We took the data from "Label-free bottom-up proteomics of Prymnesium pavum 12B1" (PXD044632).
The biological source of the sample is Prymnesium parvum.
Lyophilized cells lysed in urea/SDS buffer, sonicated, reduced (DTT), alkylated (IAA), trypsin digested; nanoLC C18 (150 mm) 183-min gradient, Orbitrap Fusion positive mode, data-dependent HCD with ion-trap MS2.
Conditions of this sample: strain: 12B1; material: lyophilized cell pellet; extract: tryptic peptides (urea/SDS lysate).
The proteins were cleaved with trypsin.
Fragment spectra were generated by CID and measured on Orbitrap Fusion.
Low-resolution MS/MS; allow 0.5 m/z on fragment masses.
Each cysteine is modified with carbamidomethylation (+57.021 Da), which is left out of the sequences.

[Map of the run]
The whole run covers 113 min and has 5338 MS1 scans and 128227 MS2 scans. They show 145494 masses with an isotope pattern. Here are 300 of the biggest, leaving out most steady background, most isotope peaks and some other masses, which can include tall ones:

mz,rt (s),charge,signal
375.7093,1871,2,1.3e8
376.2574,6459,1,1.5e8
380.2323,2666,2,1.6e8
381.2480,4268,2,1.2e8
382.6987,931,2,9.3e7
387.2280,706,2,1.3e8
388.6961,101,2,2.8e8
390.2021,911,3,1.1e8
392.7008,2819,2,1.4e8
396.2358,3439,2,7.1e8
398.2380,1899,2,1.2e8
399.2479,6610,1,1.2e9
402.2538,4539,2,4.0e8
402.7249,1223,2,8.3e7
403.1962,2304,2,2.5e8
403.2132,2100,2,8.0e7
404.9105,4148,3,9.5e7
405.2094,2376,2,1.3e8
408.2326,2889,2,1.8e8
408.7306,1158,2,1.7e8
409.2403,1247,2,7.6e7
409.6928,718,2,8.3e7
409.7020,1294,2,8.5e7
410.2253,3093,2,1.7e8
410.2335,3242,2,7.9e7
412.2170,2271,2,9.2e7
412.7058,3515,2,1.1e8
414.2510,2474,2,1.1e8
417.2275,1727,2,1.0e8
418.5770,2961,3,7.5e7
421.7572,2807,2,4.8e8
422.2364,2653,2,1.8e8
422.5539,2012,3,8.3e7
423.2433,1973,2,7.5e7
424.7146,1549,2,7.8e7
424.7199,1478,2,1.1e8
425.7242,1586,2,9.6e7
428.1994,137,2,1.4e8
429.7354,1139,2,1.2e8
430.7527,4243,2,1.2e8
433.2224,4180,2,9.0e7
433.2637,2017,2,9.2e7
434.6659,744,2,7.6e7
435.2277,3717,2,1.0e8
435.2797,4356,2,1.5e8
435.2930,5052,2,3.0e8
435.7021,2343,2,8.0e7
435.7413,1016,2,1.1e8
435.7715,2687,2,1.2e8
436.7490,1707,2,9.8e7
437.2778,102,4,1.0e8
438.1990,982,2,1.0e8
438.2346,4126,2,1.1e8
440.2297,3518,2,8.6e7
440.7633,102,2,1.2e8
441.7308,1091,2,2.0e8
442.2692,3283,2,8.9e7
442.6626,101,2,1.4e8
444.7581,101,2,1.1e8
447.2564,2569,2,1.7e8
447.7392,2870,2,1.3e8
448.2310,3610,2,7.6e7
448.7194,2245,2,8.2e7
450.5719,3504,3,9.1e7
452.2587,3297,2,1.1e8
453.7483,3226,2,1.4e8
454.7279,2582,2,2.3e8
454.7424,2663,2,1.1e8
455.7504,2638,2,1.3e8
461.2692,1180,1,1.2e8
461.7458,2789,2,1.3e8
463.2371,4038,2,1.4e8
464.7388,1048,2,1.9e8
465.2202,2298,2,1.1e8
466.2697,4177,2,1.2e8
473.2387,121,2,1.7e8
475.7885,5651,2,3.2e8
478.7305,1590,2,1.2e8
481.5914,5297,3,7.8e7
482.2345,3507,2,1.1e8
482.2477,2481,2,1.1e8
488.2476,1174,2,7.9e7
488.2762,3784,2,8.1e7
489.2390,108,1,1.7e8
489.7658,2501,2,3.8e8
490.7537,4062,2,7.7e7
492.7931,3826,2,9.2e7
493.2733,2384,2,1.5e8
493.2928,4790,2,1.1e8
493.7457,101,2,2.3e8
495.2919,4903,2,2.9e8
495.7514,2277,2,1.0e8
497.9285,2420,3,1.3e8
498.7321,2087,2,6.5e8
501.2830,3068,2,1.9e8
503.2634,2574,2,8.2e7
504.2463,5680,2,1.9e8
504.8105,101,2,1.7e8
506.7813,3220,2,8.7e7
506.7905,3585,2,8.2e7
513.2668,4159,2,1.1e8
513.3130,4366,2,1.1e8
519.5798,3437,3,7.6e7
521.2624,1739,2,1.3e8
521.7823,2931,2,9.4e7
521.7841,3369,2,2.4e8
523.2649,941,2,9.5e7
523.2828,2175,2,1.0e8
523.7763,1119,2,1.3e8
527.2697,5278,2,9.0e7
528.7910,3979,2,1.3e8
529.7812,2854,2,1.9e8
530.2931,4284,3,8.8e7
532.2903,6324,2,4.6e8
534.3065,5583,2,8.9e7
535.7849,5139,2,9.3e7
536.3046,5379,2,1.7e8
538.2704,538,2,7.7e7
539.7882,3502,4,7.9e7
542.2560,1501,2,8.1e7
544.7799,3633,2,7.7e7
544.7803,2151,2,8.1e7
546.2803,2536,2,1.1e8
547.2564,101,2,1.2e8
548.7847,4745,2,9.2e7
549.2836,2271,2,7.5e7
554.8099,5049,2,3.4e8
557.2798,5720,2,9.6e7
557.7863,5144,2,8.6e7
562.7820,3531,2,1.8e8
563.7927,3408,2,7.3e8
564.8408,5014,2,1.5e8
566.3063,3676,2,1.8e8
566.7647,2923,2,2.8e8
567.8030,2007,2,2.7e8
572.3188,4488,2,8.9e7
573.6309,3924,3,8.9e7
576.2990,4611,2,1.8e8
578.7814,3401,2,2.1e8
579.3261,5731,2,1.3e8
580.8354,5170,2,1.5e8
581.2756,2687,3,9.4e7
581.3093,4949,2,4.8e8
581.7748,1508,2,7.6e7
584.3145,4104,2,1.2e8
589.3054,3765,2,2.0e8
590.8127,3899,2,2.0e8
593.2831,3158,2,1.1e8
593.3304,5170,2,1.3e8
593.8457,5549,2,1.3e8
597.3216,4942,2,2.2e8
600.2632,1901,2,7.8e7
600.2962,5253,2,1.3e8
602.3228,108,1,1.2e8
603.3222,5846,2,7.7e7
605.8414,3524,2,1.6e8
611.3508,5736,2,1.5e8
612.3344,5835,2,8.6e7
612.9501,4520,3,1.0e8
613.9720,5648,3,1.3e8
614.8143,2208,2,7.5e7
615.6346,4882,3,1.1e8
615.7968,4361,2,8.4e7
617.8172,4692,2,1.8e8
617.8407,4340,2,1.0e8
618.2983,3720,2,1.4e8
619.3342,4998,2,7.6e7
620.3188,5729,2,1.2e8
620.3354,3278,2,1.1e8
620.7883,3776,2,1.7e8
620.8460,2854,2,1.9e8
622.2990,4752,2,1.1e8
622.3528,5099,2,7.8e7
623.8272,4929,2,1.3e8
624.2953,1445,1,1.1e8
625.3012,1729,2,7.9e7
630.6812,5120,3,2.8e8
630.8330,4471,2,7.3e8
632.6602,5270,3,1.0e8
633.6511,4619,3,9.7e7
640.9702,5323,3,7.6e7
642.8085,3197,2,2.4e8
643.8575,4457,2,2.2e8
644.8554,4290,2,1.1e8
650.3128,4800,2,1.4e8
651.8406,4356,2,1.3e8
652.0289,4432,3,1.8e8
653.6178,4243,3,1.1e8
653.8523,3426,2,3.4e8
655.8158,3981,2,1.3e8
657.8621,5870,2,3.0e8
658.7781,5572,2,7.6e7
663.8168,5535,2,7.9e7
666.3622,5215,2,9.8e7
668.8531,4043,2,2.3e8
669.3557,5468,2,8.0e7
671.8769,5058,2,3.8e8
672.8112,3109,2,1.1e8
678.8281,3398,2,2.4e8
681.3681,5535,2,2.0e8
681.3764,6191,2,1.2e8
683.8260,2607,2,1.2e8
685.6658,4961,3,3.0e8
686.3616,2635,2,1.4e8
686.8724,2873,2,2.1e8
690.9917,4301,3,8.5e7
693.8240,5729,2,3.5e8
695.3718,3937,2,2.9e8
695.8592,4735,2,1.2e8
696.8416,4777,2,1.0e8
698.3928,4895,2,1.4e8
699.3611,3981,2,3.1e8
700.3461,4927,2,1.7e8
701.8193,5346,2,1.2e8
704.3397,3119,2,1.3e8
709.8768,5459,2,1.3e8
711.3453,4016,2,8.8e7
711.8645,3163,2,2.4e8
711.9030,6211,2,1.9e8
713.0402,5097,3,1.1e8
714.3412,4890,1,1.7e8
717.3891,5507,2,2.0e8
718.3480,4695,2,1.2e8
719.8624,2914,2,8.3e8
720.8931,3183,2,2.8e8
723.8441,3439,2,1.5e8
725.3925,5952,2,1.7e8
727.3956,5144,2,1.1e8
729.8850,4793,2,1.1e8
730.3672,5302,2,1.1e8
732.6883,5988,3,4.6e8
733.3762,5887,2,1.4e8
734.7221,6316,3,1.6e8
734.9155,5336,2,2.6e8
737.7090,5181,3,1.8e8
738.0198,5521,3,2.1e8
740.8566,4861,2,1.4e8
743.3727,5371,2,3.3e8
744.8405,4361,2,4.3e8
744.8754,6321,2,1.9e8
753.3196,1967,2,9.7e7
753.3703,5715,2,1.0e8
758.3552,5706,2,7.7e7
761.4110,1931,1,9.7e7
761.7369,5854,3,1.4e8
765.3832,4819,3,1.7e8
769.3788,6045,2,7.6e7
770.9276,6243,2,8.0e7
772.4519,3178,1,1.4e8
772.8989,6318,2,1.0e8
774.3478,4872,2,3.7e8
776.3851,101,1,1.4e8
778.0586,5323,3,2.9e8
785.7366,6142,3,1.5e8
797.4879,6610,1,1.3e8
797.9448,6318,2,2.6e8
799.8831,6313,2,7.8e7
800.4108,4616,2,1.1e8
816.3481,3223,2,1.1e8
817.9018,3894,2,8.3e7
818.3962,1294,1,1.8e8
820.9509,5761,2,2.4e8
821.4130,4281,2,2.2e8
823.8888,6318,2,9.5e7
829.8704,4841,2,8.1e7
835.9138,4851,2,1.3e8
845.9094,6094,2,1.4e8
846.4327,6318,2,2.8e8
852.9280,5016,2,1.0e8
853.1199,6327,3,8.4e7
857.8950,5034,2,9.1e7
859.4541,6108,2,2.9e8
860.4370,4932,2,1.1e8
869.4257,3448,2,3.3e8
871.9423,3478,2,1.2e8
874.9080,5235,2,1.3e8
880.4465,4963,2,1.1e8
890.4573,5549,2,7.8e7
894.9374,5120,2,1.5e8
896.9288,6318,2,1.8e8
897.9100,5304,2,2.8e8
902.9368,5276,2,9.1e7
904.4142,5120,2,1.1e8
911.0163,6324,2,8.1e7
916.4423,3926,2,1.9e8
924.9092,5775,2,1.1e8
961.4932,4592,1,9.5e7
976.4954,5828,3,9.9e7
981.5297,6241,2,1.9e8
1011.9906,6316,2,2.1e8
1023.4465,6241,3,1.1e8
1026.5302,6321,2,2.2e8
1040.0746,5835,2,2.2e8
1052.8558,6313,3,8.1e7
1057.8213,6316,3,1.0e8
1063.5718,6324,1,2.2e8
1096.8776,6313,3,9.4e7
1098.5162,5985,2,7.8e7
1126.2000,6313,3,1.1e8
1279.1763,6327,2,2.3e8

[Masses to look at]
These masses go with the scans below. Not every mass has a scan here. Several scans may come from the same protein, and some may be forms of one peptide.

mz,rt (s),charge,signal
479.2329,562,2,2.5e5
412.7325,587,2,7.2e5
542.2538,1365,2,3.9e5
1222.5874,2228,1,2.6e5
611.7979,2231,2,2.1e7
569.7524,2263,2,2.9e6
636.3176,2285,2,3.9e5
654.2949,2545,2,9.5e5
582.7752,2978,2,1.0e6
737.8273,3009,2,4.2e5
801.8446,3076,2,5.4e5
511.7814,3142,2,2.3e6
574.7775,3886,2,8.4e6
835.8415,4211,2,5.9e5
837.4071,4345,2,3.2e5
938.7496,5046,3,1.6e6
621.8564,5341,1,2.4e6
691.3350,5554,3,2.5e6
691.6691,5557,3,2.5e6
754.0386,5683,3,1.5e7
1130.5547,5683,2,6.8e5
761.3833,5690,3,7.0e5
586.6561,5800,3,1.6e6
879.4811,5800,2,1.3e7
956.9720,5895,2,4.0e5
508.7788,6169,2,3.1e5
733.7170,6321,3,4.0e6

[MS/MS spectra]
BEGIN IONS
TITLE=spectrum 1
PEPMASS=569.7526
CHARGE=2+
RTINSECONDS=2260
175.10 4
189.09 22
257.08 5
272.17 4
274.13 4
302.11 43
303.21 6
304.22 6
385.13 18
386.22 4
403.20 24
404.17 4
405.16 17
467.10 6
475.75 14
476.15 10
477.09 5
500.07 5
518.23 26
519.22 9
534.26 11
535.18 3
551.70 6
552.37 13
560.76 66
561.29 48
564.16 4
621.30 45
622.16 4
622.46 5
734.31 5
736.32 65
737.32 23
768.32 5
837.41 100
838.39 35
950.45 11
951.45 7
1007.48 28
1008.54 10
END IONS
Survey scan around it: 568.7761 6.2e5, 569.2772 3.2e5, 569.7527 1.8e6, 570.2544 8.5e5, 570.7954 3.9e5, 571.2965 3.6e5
Identified fragments: 175.10 -> y(1) | 189.09 -> b(2) | 274.13 -> a(3) | 302.11 -> b(3) | 304.22 -> y(2) | 385.13 -> b(4)-H2O | 403.20 -> b(4) | 404.17 -> b(4) iso1 | 405.16 -> y(3) | 475.75 -> y(8)^2 | 518.23 -> b(5) | 519.22 -> b(5) iso1 | 534.26 -> y(4) | 535.18 -> y(4) iso1 | 560.76 -> p-H2O^2 | 621.30 -> y(5) | 622.16 -> y(5) iso1 | 734.31 -> b(7) | 736.32 -> y(6) | 737.32 -> y(6) iso1 | 837.41 -> y(7) | 838.39 -> y(7) iso1 | 950.45 -> y(8) | 951.45 -> y(8) iso1 | 1007.48 -> y(9) | 1008.54 -> y(9) iso1
Best candidate: MGLTDSETER
Confidence in the match: high
From: Glycerophosphocholine acyltransferase 1 (AB1Y20_001003, A0AB34KAQ7)

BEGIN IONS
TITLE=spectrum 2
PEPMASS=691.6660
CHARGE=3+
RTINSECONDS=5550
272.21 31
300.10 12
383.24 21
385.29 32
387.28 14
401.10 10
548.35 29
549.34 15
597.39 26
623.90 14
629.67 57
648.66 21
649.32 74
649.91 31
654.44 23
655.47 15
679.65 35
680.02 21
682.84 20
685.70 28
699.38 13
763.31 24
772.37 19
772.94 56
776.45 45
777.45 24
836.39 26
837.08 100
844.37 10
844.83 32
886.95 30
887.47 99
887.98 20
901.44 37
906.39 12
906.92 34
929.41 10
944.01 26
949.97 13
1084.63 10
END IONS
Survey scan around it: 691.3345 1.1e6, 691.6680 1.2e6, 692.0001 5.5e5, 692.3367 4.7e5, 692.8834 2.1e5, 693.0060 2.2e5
Identified fragments: 272.21 -> a(3) | 300.10 -> b(3) | 383.24 -> b(4)-H2O | 387.28 -> y(3) | 401.10 -> b(4) | 597.39 -> y(5) | 649.32 -> y(11)^2 | 654.44 -> y(6) | 685.70 -> p-H2O^3 | 772.37 -> y(13)^2 | 776.45 -> b(7) | 777.45 -> b(7) iso1 | 837.08 -> y(14)^2 | 887.47 -> y(15)^2 | 929.41 -> y(8) | 944.01 -> y(16)^2 | 949.97 -> b(17)^2
Best candidate: ADLTQ[+0.9840]FVHACDCGPILVR
Confidence in the match: medium
From: Plant heme peroxidase family profile domain-containing protein (AB1Y20_023404, A0AB34JD47), if the peptide is right

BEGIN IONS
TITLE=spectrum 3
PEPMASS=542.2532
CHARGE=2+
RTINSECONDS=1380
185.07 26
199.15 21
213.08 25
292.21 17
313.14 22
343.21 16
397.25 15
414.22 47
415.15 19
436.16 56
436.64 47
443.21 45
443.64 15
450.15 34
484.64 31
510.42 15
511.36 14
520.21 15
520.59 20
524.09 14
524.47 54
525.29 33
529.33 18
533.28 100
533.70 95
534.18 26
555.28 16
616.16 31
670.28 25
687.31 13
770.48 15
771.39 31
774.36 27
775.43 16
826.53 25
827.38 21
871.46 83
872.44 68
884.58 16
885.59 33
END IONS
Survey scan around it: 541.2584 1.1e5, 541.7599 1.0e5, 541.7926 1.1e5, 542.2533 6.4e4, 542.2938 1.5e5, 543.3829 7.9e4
Identified fragments: 185.07 -> a(2) | 213.08 -> b(2) | 292.21 -> b(3)-H2O | 397.25 -> b(4) or y(4)-NH3 | 414.22 -> y(4) | 436.16 -> y(9)^2 | 450.15 -> b(5)-H2O | 484.64 -> y(10)^2 | 529.33 -> y(5) | 533.28 -> p-H2O^2 | 555.28 -> b(6) | 616.16 -> y(6) | 670.28 -> b(7) | 687.31 -> y(7) | 774.36 -> y(8) | 775.43 -> y(8) iso1 | 871.46 -> y(9)
Best candidate: DPPSASDPAAR
Confidence in the match: high
From: Uncharacterized protein (AB1Y20_015675, A0AB34JYG2)

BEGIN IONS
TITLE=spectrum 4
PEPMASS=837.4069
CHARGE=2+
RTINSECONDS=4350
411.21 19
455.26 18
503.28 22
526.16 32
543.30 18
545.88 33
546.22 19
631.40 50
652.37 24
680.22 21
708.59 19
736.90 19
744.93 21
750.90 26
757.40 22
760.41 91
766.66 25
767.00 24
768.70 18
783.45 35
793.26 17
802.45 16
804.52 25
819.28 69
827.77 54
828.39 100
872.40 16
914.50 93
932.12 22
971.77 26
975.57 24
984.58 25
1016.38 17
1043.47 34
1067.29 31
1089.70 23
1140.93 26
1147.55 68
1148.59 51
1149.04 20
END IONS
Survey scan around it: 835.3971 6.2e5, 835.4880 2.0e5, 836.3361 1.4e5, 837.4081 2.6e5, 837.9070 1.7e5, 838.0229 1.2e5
Identified fragments: 631.40 -> b(6) | 760.41 -> b(7) | 828.39 -> p-H2O^2 | 914.50 -> y(9) | 1043.47 -> y(10)
Best candidate: [+42.0106]-ATATMLEPAAQSQGQK
Confidence in the match: low
From: HTH myb-type domain-containing protein (AB1Y20_016908, A0AB34IDE8), if the peptide is right

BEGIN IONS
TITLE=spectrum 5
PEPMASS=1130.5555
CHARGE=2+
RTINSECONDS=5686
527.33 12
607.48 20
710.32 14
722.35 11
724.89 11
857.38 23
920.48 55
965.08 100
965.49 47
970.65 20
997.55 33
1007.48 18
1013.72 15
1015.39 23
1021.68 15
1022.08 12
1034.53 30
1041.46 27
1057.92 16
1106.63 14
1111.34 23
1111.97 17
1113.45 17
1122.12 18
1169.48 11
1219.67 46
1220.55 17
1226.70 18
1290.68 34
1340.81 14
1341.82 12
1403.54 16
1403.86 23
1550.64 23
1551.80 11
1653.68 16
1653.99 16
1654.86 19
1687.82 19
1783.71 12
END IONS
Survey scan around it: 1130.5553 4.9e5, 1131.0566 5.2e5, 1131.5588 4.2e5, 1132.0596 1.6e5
Identified fragments: 607.48 -> y(5) | 710.32 -> b(7) | 722.35 -> y(6) | 857.38 -> b(8) | 920.48 -> y(8) | 965.08 -> y(18)^2 | 970.65 -> b(9) | 1021.68 -> y(19)^2 | 1034.53 -> y(9) | 1041.46 -> b(10) | 1219.67 -> y(11) | 1220.55 -> y(11) iso1 | 1226.70 -> b(12) | 1290.68 -> y(12) | 1340.81 -> b(13) | 1341.82 -> b(13) iso1 | 1403.86 -> y(13) | 1550.64 -> y(14) | 1551.80 -> y(14) iso1 | 1653.68 -> b(16) | 1687.82 -> y(15)
Best candidate: AFLPGSHFLAGQNPTDEFVGR
Confidence in the match: high
From: S1 motif domain-containing protein (AB1Y20_011574, A0AB34IJT1)

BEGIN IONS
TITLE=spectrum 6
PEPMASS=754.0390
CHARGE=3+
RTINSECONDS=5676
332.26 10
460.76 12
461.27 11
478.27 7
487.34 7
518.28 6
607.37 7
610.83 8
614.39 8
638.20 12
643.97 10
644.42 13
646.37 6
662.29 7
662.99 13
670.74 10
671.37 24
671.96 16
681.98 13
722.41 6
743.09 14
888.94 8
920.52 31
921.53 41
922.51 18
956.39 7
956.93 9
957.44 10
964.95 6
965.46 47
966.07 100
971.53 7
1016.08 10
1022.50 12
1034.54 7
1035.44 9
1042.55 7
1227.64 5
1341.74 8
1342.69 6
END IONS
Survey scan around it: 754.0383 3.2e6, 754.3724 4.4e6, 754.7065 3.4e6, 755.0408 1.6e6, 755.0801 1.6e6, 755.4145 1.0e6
The same neutral mass as scan 5, at another charge and at about the same time. Recurring here: that scan's y(5), y(6), y(8), y(9) and y(18)^2.
Identified fragments: 332.26 -> b(3) | 460.76 -> y(8)^2 | 478.27 -> y(4) | 607.37 -> y(5) | 643.97 -> y(18)^3 | 670.74 -> b(13)^2 | 722.41 -> y(6) | 920.52 -> y(8) | 964.95 -> y(18)^2 | 1034.54 -> y(9)
Best candidate: AFLPGSHFLAGQNPTDEFVGR
Confidence in the match: fairly high
From: S1 motif domain-containing protein (AB1Y20_011574, A0AB34IJT1)

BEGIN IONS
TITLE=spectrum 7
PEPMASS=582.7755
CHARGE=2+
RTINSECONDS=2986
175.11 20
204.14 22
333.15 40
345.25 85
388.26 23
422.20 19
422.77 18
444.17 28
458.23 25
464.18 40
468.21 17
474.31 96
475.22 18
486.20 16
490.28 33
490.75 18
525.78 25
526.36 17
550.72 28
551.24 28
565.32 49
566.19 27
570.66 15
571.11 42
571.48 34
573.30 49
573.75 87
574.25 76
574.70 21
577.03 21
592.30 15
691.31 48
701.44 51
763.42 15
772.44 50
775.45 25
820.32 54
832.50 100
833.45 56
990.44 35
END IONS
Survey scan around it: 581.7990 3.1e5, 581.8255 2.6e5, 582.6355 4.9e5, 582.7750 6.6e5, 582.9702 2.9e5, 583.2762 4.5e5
Identified fragments: 175.11 -> y(1) | 333.15 -> b(4) | 345.25 -> y(3) | 464.18 -> b(5) | 474.31 -> y(4) | 475.22 -> y(4) iso1 | 490.28 -> y(8)^2 | 525.78 -> y(9)^2 | 573.30 -> y(5) | 573.75 -> p-H2O^2 | 592.30 -> b(6) | 691.31 -> b(7) | 701.44 -> y(6) | 820.32 -> b(8) | 832.50 -> y(7) | 833.45 -> y(7) iso1 | 990.44 -> b(10)
Best candidate: GGAM[+15.9949]MQVEGLR
Confidence in the match: high
From: S1 motif domain-containing protein (AB1Y20_011574, A0AB34IJT1)

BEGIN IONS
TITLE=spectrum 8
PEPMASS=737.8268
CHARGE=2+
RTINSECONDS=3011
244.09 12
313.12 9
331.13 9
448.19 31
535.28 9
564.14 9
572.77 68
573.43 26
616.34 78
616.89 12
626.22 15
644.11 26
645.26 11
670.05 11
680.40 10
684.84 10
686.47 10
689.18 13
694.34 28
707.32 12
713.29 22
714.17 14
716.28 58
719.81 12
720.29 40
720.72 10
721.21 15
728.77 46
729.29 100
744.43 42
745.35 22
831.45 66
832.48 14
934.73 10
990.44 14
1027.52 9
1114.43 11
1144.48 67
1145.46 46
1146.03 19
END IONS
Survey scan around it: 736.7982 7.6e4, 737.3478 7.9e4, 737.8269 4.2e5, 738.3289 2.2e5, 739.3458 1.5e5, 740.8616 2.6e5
Identified fragments: 244.09 -> b(3) | 313.12 -> b(4)-H2O | 331.13 -> b(4) | 448.19 -> y(3) | 572.77 -> y(10)^2 | 616.34 -> y(11)^2 | 626.22 -> b(7)-H2O | 644.11 -> b(7) | 645.26 -> b(7) iso1 | 680.40 -> y(13)^2 | 713.29 -> b(8)-H2O | 728.77 -> p-H2O^2 | 744.43 -> y(6) | 745.35 -> y(6) iso1 | 831.45 -> y(7) | 832.48 -> y(7) iso1 | 1027.52 -> b(11) | 1114.43 -> b(12) | 1144.48 -> y(10) | 1145.46 -> y(10) iso1
Best candidate: DGASPSESPAQSWR
Confidence in the match: high
From: Anti-proliferative protein domain-containing protein (AB1Y20_021539, A0AB34JLU6)

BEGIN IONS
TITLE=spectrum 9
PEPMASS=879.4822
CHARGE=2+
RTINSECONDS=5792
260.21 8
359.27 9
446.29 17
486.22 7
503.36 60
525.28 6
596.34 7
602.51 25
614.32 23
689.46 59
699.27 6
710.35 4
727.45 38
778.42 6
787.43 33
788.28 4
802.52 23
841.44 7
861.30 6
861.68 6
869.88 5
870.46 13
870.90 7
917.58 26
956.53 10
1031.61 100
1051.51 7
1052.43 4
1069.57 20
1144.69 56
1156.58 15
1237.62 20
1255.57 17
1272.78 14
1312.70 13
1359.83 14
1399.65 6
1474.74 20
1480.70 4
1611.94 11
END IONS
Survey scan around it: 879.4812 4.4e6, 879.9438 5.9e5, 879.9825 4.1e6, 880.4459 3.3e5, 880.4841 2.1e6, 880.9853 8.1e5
Identified fragments: 260.21 -> y(2) | 359.27 -> y(3) | 446.29 -> y(4) | 503.36 -> y(5) | 596.34 -> b(6)-H2O | 602.51 -> y(6) | 614.32 -> b(6) | 689.46 -> y(7) | 710.35 -> b(7)-NH3 | 727.45 -> b(7) | 778.42 -> y(15)-H2O^2 | 787.43 -> y(15)^2 | 802.52 -> y(8) | 841.44 -> b(8) | 870.46 -> p-H2O^2 | 917.58 -> y(9) | 956.53 -> b(9) | 1031.61 -> y(10) | 1051.51 -> b(10)-H2O | 1052.43 -> b(10)-H2O iso1 | 1069.57 -> b(10) | 1144.69 -> y(11) | 1156.58 -> b(11) | 1237.62 -> b(12)-H2O | 1255.57 -> b(12) | 1272.78 -> y(12) | 1312.70 -> b(13) | 1359.83 -> y(13) | 1399.65 -> b(14) | 1474.74 -> y(14) | 1480.70 -> b(15)-H2O | 1611.94 -> b(16)
Best candidate: AIVDSQINDLSVGSVLK
Confidence in the match: high
From: S1 motif domain-containing protein (AB1Y20_011574, A0AB34IJT1)

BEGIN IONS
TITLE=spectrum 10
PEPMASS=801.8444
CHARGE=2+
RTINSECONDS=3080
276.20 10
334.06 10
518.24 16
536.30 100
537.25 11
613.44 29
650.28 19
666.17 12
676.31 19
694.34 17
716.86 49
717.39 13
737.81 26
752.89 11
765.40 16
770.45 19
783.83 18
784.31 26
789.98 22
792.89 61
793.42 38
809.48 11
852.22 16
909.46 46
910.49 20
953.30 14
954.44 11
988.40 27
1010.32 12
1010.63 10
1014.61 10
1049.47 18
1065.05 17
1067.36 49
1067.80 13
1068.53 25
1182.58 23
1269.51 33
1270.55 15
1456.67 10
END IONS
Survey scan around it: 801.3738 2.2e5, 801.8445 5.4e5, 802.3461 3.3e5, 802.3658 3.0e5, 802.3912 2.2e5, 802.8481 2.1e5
Identified fragments: 276.20 -> y(2) | 334.06 -> b(3) | 518.24 -> b(5)-H2O or y(4)-H2O | 536.30 -> y(4) or b(5) | 650.28 -> y(5) | 676.31 -> b(7)-H2O | 694.34 -> b(7) | 716.86 -> y(13)^2 | 765.40 -> y(6) | 792.89 -> p-H2O^2 | 909.46 -> y(8) | 910.49 -> y(8) iso1 | 953.30 -> b(10) | 954.44 -> b(10) iso1 | 1010.63 -> y(9) | 1049.47 -> b(11)-H2O or y(10)-H2O | 1067.36 -> y(10) or b(11) | 1182.58 -> y(11) | 1269.51 -> y(12) | 1270.55 -> y(12) iso1 | 1456.67 -> b(14)
Best candidate: GIYSDGTGSDNPYEK
Confidence in the match: high
From: Anti-proliferative protein domain-containing protein (AB1Y20_021539, A0AB34JLU6)

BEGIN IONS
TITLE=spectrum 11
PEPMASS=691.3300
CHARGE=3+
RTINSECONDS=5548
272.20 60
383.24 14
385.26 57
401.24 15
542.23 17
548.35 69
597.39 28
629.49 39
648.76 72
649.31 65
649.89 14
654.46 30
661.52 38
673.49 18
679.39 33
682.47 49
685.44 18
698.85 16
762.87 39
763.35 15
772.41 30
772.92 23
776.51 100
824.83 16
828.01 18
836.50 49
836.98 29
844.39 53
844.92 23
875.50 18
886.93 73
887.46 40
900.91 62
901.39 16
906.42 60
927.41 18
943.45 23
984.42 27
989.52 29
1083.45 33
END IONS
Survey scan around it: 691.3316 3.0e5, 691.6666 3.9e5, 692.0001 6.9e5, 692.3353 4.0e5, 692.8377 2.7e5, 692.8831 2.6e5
Identified fragments: 272.20 -> a(3) | 383.24 -> b(4)-H2O | 401.24 -> b(4) | 597.39 -> y(5) | 629.49 -> y(16)^3 or b(11)^2 | 649.31 -> y(11)^2 | 654.46 -> y(6) | 685.44 -> p-H2O^3 | 698.85 -> y(12)^2 | 763.35 -> y(13)-H2O^2 | 772.41 -> y(13)^2 | 836.50 -> y(14)^2 | 886.93 -> y(15)^2 | 943.45 -> y(16)^2
Best candidate: ADLTQFVHACDCGPILVR
Confidence in the match: fairly high
From: Plant heme peroxidase family profile domain-containing protein (AB1Y20_023404, A0AB34JD47)

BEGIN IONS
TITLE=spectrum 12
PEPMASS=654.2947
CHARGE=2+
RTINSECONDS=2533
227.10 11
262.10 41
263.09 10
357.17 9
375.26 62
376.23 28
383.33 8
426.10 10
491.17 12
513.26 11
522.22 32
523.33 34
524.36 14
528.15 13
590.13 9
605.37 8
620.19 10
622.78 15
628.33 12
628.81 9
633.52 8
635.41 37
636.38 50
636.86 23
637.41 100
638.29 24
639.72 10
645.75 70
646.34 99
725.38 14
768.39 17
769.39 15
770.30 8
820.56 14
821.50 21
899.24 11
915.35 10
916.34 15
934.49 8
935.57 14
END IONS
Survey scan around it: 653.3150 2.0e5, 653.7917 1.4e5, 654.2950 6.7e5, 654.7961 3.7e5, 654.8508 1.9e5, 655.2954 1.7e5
Identified fragments: 227.10 -> b(2)-H2O | 262.10 -> y(2) | 357.17 -> y(3)-H2O or b(3)-NH3 | 375.26 -> y(3) | 522.22 -> y(4) | 528.15 -> b(5)-NH3 | 590.13 -> y(10)^2 | 635.41 -> y(5) | 645.75 -> p-H2O^2 | 768.39 -> b(7)-H2O | 820.56 -> y(7) | 915.35 -> b(8)-H2O | 916.34 -> b(8)-NH3 | 934.49 -> y(8)
Best candidate: EDENGQLM[+15.9949]LSR
Confidence in the match: high
From: S1 motif domain-containing protein (AB1Y20_011574, A0AB34IJT1)

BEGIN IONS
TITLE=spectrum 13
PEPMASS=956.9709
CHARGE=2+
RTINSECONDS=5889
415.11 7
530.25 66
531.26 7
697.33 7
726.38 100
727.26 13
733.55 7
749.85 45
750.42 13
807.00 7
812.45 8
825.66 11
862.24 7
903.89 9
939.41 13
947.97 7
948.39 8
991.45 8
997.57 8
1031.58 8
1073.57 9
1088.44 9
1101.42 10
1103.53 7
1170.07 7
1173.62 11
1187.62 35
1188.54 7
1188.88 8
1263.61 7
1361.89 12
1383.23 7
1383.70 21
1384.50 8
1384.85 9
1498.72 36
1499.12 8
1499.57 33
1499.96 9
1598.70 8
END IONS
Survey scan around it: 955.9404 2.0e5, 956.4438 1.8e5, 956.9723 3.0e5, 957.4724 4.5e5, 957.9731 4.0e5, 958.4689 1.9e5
Identified fragments: 530.25 -> y(4) | 531.26 -> y(4) iso1 | 726.38 -> y(6) | 727.26 -> y(6) iso1 | 749.85 -> y(13)^2 | 812.45 -> b(8) | 947.97 -> p-H2O^2 | 1088.44 -> b(10) | 1101.42 -> y(9) | 1187.62 -> b(11) | 1188.54 -> b(11) iso1 | 1383.70 -> b(13) | 1384.50 -> b(13) iso1 | 1498.72 -> y(13)
Best candidate: VMALPNGEFEVPVPEER
Confidence in the match: fairly high
From: Uncharacterized protein (AB1Y20_013683, A0AB34IFT9)

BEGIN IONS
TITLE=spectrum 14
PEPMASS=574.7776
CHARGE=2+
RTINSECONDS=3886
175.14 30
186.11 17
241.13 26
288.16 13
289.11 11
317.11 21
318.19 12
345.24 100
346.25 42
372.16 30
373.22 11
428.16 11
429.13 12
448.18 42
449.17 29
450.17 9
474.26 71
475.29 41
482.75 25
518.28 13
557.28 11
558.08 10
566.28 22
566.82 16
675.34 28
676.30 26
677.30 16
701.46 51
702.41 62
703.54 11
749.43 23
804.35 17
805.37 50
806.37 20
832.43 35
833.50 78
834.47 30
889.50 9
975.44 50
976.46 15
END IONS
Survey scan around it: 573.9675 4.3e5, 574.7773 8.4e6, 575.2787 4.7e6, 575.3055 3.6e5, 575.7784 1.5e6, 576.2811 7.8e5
Compared with scan 7, the neutral mass is about 16.00 Da lighter. The peaks in common include scan 7's y(1), y(3), y(4), y(6) and y(7). Shifted by that mass: that scan's b(4) to 317.11, b(5) to 448.18, b(7) to 675.34, b(8) to 804.35.
Identified fragments: 175.14 -> y(1) | 186.11 -> b(3) | 288.16 -> y(2) | 317.11 -> b(4) | 345.24 -> y(3) | 448.18 -> b(5) | 474.26 -> y(4) | 675.34 -> b(7) | 701.46 -> y(6) | 804.35 -> b(8) | 832.43 -> y(7)
Best candidate: GGAMMQVEGLR
Confidence in the match: high
From: S1 motif domain-containing protein (AB1Y20_011574, A0AB34IJT1)

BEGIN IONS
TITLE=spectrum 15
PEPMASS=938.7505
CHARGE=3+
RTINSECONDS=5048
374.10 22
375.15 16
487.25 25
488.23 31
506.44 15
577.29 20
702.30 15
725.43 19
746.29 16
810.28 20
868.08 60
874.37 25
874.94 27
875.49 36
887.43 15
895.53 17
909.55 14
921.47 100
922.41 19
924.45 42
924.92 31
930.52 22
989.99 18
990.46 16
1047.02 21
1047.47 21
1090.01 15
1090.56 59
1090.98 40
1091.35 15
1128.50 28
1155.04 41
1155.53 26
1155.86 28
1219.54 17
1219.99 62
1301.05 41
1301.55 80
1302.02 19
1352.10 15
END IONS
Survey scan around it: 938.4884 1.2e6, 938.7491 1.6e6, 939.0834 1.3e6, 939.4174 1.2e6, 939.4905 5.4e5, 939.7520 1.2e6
Identified fragments: 487.25 -> y(4)-NH3 | 702.30 -> y(13)^2 | 746.29 -> y(14)^2 | 810.28 -> y(15)^2 | 874.37 -> y(16)^2 | 1090.01 -> y(20)^2 | 1301.05 -> y(23)^2
Best candidate: ITYEESNMVEQSGTDEGFVHGTLDR
Confidence in the match: fairly high
From: Glycerophosphocholine acyltransferase 1 (AB1Y20_001003, A0AB34KAQ7)

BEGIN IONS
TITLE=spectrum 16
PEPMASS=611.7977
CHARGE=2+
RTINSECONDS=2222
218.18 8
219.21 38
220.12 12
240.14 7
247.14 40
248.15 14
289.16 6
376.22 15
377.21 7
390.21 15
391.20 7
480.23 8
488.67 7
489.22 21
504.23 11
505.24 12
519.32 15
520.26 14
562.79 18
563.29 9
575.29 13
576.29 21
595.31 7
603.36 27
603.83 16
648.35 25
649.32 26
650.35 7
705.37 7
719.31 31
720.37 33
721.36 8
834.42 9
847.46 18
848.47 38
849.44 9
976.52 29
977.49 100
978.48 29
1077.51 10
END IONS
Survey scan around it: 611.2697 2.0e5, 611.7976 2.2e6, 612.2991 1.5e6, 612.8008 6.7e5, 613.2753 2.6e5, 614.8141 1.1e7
Identified fragments: 218.18 -> y(2) | 219.21 -> a(2) | 247.14 -> b(2) | 289.16 -> y(3) | 376.22 -> b(3) | 390.21 -> y(4) | 489.22 -> y(9)^2 | 504.23 -> b(4) | 519.32 -> y(5) | 575.29 -> b(5) | 648.35 -> y(6) | 719.31 -> y(7) | 847.46 -> y(8) | 976.52 -> y(9) | 977.49 -> a(9)
Best candidate: VFEQAEETAAK
Confidence in the match: high
From: S1 motif domain-containing protein (AB1Y20_011574, A0AB34IJT1)

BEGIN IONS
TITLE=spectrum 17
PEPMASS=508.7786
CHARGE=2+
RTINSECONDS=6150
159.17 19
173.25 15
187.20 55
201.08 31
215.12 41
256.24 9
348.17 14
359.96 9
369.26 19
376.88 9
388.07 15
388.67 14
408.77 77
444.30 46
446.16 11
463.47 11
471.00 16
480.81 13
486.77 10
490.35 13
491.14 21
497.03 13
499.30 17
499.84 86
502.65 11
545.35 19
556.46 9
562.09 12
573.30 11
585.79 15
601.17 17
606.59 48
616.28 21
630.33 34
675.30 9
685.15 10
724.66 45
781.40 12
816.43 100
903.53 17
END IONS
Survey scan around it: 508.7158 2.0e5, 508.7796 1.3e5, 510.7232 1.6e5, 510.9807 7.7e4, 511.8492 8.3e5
Identified fragments: no ion series assigned
Best candidate: no peptide assigned

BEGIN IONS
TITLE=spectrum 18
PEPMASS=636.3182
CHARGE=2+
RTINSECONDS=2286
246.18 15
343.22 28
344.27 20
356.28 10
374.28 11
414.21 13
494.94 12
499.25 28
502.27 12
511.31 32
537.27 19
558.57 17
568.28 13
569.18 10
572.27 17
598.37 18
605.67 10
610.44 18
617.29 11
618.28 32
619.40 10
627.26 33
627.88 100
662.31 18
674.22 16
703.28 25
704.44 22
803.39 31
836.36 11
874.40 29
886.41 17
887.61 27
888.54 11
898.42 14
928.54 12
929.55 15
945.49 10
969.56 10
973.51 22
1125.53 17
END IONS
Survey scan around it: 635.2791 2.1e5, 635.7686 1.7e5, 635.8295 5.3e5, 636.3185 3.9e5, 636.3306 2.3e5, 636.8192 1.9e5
Identified fragments: 246.18 -> y(2) | 356.28 -> y(4)-H2O | 374.28 -> y(4) | 558.57 -> y(12)^2 | 598.37 -> b(6) | 617.29 -> y(7) | 627.26 -> p-H2O^2 | 674.22 -> y(8) | 803.39 -> y(9) | 874.40 -> y(10) | 898.42 -> b(10) | 969.56 -> b(11)
Best candidate: GVLQAEGGDAAGAR
Confidence in the match: high
From: Uncharacterized protein (AB1Y20_003567, A0AB34J522)

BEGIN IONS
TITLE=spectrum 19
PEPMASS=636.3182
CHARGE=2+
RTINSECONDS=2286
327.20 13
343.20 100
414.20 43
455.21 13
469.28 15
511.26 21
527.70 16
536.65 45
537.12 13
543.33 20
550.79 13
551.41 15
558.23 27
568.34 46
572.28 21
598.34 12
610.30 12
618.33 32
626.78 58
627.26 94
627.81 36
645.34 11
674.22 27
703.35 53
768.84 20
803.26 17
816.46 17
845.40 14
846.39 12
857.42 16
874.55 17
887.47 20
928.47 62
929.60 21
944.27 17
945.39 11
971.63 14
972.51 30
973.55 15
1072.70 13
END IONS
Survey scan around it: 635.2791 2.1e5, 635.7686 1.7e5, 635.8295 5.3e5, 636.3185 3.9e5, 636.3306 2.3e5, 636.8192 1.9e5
Same precursor as scan 18 and at about the same time. Recurring here: scan 18's b(6), y(8), y(9), y(10) and y(12)^2.
Identified fragments: 469.28 -> b(5) | 558.23 -> y(12)^2 | 598.34 -> b(6) | 627.26 -> p-H2O^2 | 674.22 -> y(8) | 803.26 -> y(9) | 874.55 -> y(10)
Best candidate: GVLQAEGGDAAGAR
Confidence in the match: medium
From: Uncharacterized protein (AB1Y20_003567, A0AB34J522), if the peptide is right

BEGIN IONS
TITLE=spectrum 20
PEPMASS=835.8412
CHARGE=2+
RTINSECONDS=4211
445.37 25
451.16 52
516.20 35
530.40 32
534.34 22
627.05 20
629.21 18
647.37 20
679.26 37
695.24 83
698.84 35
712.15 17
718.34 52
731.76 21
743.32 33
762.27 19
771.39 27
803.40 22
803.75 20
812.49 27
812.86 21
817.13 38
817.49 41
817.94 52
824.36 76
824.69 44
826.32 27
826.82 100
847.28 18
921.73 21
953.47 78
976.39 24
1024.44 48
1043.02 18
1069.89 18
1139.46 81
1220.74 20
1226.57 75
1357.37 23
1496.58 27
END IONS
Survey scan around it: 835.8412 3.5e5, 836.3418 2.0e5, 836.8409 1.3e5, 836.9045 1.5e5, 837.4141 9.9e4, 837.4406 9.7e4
Identified fragments: 445.37 -> b(4) | 451.16 -> y(3) | 629.21 -> b(6)-H2O | 647.37 -> b(6) | 679.26 -> y(11)^2 | 695.24 -> y(5) | 718.34 -> b(7) | 824.36 -> y(6) | 826.82 -> p-H2O^2 | 847.28 -> b(8) | 953.47 -> y(7) | 976.39 -> b(9) | 1024.44 -> y(8) | 1139.46 -> y(9) | 1226.57 -> y(10) | 1357.37 -> y(11) | 1496.58 -> b(13)
Best candidate: LAEMSDAEEDEFER
Confidence in the match: high
From: Uncharacterized protein (AB1Y20_013683, A0AB34IFT9)

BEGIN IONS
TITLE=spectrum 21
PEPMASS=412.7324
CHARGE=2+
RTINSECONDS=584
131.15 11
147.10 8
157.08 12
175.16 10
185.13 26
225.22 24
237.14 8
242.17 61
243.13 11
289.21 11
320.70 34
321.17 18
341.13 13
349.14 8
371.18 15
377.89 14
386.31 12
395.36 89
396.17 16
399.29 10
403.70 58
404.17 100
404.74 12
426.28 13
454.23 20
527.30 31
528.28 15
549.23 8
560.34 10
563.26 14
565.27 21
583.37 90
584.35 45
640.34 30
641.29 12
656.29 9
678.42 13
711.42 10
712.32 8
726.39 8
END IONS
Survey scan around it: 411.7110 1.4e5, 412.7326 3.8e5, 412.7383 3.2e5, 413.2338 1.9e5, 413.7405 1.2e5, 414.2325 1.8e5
Identified fragments: 147.10 -> y(1) | 225.22 -> b(2)-NH3 | 242.17 -> b(2) | 341.13 -> y(3) | 371.18 -> b(3) | 404.17 -> p-H2O^2 | 454.23 -> y(4) | 565.27 -> y(5)-H2O | 583.37 -> y(5) | 584.35 -> y(5) iso1 | 678.42 -> b(6) | 711.42 -> y(6)
Best candidate: LQELGHK
Confidence in the match: medium
From: Plant heme peroxidase family profile domain-containing protein (AB1Y20_023404, A0AB34JD47), if the peptide is right

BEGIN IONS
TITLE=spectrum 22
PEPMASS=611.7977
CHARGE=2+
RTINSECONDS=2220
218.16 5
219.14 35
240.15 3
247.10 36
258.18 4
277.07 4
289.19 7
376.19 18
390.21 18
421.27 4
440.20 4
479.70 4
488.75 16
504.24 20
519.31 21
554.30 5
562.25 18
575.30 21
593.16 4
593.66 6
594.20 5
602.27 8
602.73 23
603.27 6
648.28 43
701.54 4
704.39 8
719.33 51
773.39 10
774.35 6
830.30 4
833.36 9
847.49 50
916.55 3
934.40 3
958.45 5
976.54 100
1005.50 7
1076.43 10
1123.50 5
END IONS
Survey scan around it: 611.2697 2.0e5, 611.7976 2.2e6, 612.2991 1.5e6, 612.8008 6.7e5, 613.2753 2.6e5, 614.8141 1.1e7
Same precursor as scan 16 and at about the same time. Shared peaks include that scan's y(3), y(4), y(5), y(6), y(7), y(8), y(9) and y(9)^2.
Identified fragments: 218.16 -> y(2) | 219.14 -> a(2) | 247.10 -> b(2) | 289.19 -> y(3) | 376.19 -> b(3) | 390.21 -> y(4) | 479.70 -> y(9)-H2O^2 | 488.75 -> y(9)^2 | 504.24 -> b(4) | 519.31 -> y(5) | 562.25 -> y(10)^2 | 575.30 -> b(5) | 602.73 -> p-H2O^2 | 648.28 -> y(6) | 704.39 -> b(6) | 719.33 -> y(7) | 830.30 -> y(8)-NH3 | 833.36 -> b(7) | 847.49 -> y(8) | 916.55 -> b(8)-H2O | 934.40 -> b(8) | 958.45 -> y(9)-H2O | 976.54 -> y(9) | 1005.50 -> b(9) | 1076.43 -> b(10) | 1123.50 -> y(10)
Best candidate: VFEQAEETAAK
Confidence in the match: high
From: S1 motif domain-containing protein (AB1Y20_011574, A0AB34IJT1)

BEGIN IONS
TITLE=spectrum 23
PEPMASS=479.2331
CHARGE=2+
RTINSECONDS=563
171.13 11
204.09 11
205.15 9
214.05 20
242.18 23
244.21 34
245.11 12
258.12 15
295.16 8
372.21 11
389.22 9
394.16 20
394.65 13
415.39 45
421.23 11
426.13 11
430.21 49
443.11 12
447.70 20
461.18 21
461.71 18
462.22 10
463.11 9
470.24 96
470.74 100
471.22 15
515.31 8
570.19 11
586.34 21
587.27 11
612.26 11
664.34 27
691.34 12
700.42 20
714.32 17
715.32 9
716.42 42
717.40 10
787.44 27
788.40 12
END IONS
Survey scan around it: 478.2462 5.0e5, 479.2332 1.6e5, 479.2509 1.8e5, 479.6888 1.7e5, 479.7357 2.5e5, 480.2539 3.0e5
Identified fragments: 244.21 -> y(2) | 258.12 -> y(5)^2 | 372.21 -> b(4) | 415.39 -> y(8)^2 | 426.13 -> b(5)-NH3 | 443.11 -> b(5) | 470.24 -> p-H2O^2 | 515.31 -> y(5) | 586.34 -> y(6) | 587.27 -> y(6) iso1 | 714.32 -> b(8)
Best candidate: GANEAEAAPK
Confidence in the match: high
From: Uncharacterized protein (AB1Y20_015675, A0AB34JYG2)

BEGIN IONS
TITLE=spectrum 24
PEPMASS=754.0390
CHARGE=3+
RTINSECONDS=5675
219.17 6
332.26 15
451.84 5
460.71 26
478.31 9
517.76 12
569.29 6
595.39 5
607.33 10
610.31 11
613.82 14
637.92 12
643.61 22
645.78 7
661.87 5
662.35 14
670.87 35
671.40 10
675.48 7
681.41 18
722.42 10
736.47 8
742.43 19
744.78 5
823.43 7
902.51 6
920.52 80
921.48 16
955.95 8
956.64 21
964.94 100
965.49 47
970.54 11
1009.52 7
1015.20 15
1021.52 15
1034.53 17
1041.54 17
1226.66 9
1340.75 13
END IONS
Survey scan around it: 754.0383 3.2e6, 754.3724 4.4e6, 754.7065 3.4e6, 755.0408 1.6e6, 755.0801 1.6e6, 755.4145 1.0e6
Same precursor as scan 6 and at about the same time. Shared peaks include scan 6's b(13)^2, y(4), y(5), y(6), y(8), y(8)^2, y(9) and y(18)^2.
Identified fragments: 219.17 -> b(2) | 332.26 -> b(3) | 460.71 -> y(8)^2 | 478.31 -> y(4) | 517.76 -> y(9)^2 | 607.33 -> y(5) | 610.31 -> y(11)^2 | 613.82 -> b(12)^2 | 645.78 -> y(12)^2 | 661.87 -> b(13)-H2O^2 | 670.87 -> b(13)^2 | 681.41 -> y(19)^3 | 722.42 -> y(6) | 823.43 -> y(7) | 902.51 -> y(8)-H2O | 920.52 -> y(8) | 921.48 -> y(8) iso1 | 956.64 -> b(18)-H2O^2 or y(18)-NH3^2 | 964.94 -> y(18)^2 | 970.54 -> b(9) | 1015.20 -> b(19)^2 | 1021.52 -> y(19)^2 | 1034.53 -> y(9) | 1041.54 -> b(10) | 1226.66 -> b(12) | 1340.75 -> b(13)
Best candidate: AFLPGSHFLAGQNPTDEFVGR
Confidence in the match: high
From: S1 motif domain-containing protein (AB1Y20_011574, A0AB34IJT1)

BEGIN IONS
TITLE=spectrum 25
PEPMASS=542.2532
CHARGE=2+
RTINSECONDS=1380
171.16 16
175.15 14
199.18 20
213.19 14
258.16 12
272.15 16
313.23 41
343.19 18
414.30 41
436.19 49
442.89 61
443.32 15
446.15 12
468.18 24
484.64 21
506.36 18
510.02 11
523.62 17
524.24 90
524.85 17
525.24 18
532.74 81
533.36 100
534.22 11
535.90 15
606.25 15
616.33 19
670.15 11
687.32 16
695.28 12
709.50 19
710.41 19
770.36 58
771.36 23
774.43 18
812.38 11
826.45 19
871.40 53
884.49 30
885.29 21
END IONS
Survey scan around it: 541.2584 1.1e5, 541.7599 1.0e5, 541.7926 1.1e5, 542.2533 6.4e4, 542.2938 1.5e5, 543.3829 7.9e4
Same precursor as scan 3 and at about the same time. Shared peaks include scan 3's b(2), b(7), y(4), y(6), y(7), y(8), y(9) and y(9)^2.
Identified fragments: 175.15 -> y(1) | 213.19 -> b(2) | 414.30 -> y(4) | 436.19 -> y(9)^2 | 468.18 -> b(5) | 533.36 -> p-H2O^2 | 616.33 -> y(6) | 670.15 -> b(7) | 687.32 -> y(7) | 774.43 -> y(8) | 871.40 -> y(9)
Best candidate: DPPSASDPAAR
Confidence in the match: high
From: Uncharacterized protein (AB1Y20_015675, A0AB34JYG2)

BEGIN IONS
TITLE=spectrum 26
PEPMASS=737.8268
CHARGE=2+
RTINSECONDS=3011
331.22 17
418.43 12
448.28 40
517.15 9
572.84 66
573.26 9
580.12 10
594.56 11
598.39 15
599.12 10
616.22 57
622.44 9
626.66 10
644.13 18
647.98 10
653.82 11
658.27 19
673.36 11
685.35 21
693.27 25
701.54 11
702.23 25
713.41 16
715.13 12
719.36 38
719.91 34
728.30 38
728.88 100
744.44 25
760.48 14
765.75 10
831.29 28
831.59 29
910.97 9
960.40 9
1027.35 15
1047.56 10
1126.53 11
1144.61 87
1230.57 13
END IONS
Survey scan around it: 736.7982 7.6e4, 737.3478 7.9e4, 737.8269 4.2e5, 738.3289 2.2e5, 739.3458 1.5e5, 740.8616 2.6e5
The same precursor as scan 8 and at about the same time. Shared peaks include that scan's b(7), b(11), y(3), y(6), y(7), y(10), y(10)^2 and y(11)^2.
Identified fragments: 331.22 -> b(4) | 448.28 -> y(3) | 572.84 -> y(10)^2 | 616.22 -> y(11)^2 | 644.13 -> b(7) | 713.41 -> b(8)-H2O | 728.88 -> p-H2O^2 | 744.44 -> y(6) | 831.59 -> y(7) | 960.40 -> y(8) | 1027.35 -> b(11) | 1047.56 -> y(9) | 1126.53 -> y(10)-H2O | 1144.61 -> y(10)
Best candidate: DGASPSESPAQSWR
Confidence in the match: high
From: Anti-proliferative protein domain-containing protein (AB1Y20_021539, A0AB34JLU6)

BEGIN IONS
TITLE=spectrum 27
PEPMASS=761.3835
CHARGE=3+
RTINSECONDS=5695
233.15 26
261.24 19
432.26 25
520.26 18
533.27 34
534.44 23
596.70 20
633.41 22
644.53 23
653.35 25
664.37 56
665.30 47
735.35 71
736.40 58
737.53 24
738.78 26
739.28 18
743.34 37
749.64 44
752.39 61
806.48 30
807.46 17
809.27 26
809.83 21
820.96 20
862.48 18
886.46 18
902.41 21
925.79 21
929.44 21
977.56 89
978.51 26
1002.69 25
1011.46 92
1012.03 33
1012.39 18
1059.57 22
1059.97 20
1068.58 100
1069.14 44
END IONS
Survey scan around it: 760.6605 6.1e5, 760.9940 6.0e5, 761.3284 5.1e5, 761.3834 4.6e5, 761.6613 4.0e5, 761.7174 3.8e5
Identified fragments: no ion series assigned
Best candidate: unknown

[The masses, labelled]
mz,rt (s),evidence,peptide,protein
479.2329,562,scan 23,GANEAEAAPK,Uncharacterized protein (A0AB34JYG2)
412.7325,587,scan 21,LQELGHK (uncertain),"Plant heme peroxidase family profile domain-containing protein (A0AB34JD47), if the peptide is right"
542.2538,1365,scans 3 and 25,DPPSASDPAAR,Uncharacterized protein (A0AB34JYG2)
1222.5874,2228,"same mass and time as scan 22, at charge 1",VFEQAEETAAK,S1 motif domain-containing protein (A0AB34IJT1)
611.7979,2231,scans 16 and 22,VFEQAEETAAK,S1 motif domain-containing protein (A0AB34IJT1)
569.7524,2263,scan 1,MGLTDSETER,Glycerophosphocholine acyltransferase 1 (A0AB34KAQ7)
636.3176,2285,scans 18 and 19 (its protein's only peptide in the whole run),GVLQAEGGDAAGAR,Uncharacterized protein (A0AB34J522) (rests on one peptide)
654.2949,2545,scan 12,EDENGQLM[+15.9949]LSR,S1 motif domain-containing protein (A0AB34IJT1)
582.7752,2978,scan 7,GGAM[+15.9949]MQVEGLR,S1 motif domain-containing protein (A0AB34IJT1)
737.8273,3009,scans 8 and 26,DGASPSESPAQSWR,Anti-proliferative protein domain-containing protein (A0AB34JLU6)
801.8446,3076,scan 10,GIYSDGTGSDNPYEK,Anti-proliferative protein domain-containing protein (A0AB34JLU6)
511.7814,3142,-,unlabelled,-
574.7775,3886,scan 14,GGAMMQVEGLR,S1 motif domain-containing protein (A0AB34IJT1)
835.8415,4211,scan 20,LAEMSDAEEDEFER,Uncharacterized protein (A0AB34IFT9)
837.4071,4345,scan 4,[+42.0106]-ATATMLEPAAQSQGQK (uncertain),"HTH myb-type domain-containing protein (A0AB34IDE8), if the peptide is right"
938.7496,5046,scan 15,ITYEESNMVEQSGTDEGFVHGTLDR,Glycerophosphocholine acyltransferase 1 (A0AB34KAQ7)
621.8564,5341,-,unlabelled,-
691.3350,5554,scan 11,ADLTQFVHACDCGPILVR,Plant heme peroxidase family profile domain-containing protein (A0AB34JD47)
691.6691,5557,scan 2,ADLTQ[+0.9840]FVHACDCGPILVR (uncertain),"Plant heme peroxidase family profile domain-containing protein (A0AB34JD47), if the peptide is right"
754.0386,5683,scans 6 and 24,AFLPGSHFLAGQNPTDEFVGR,S1 motif domain-containing protein (A0AB34IJT1)
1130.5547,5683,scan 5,AFLPGSHFLAGQNPTDEFVGR,S1 motif domain-containing protein (A0AB34IJT1)
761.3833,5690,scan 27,unlabelled,-
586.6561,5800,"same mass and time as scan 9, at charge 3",AIVDSQINDLSVGSVLK,S1 motif domain-containing protein (A0AB34IJT1)
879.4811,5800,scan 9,AIVDSQINDLSVGSVLK,S1 motif domain-containing protein (A0AB34IJT1)
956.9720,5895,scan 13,VMALPNGEFEVPVPEER,Uncharacterized protein (A0AB34IFT9)
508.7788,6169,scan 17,unlabelled,-
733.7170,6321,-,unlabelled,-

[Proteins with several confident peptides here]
- Scans 1 and 15: 2 peptides of Glycerophosphocholine acyltransferase 1 (AB1Y20_001003, A0AB34KAQ7). These scans cover residues 139-173 of its 320 residues.
- Scans 3, 23 and 25: 2 peptides of Uncharacterized protein (AB1Y20_015675, A0AB34JYG2). These scans cover residues 276-285 and 334-344 of its 922 residues.
- Scans 5, 6, 7, 9, 12, 14, 16, 22 and 24: 5 peptides of S1 motif domain-containing protein (AB1Y20_011574, A0AB34IJT1). These scans cover residues 161-171, 203-234, 257-273 and 353-363 of its 418 residues.
- Scans 8, 10 and 26: 2 peptides of Anti-proliferative protein domain-containing protein (AB1Y20_021539, A0AB34JLU6). These scans cover residues 114-128 and 197-210 of its 282 residues.
- Scans 13 and 20: 2 peptides of Uncharacterized protein (AB1Y20_013683, A0AB34IFT9). These scans cover residues 85-98 and 136-152 of its 297 residues.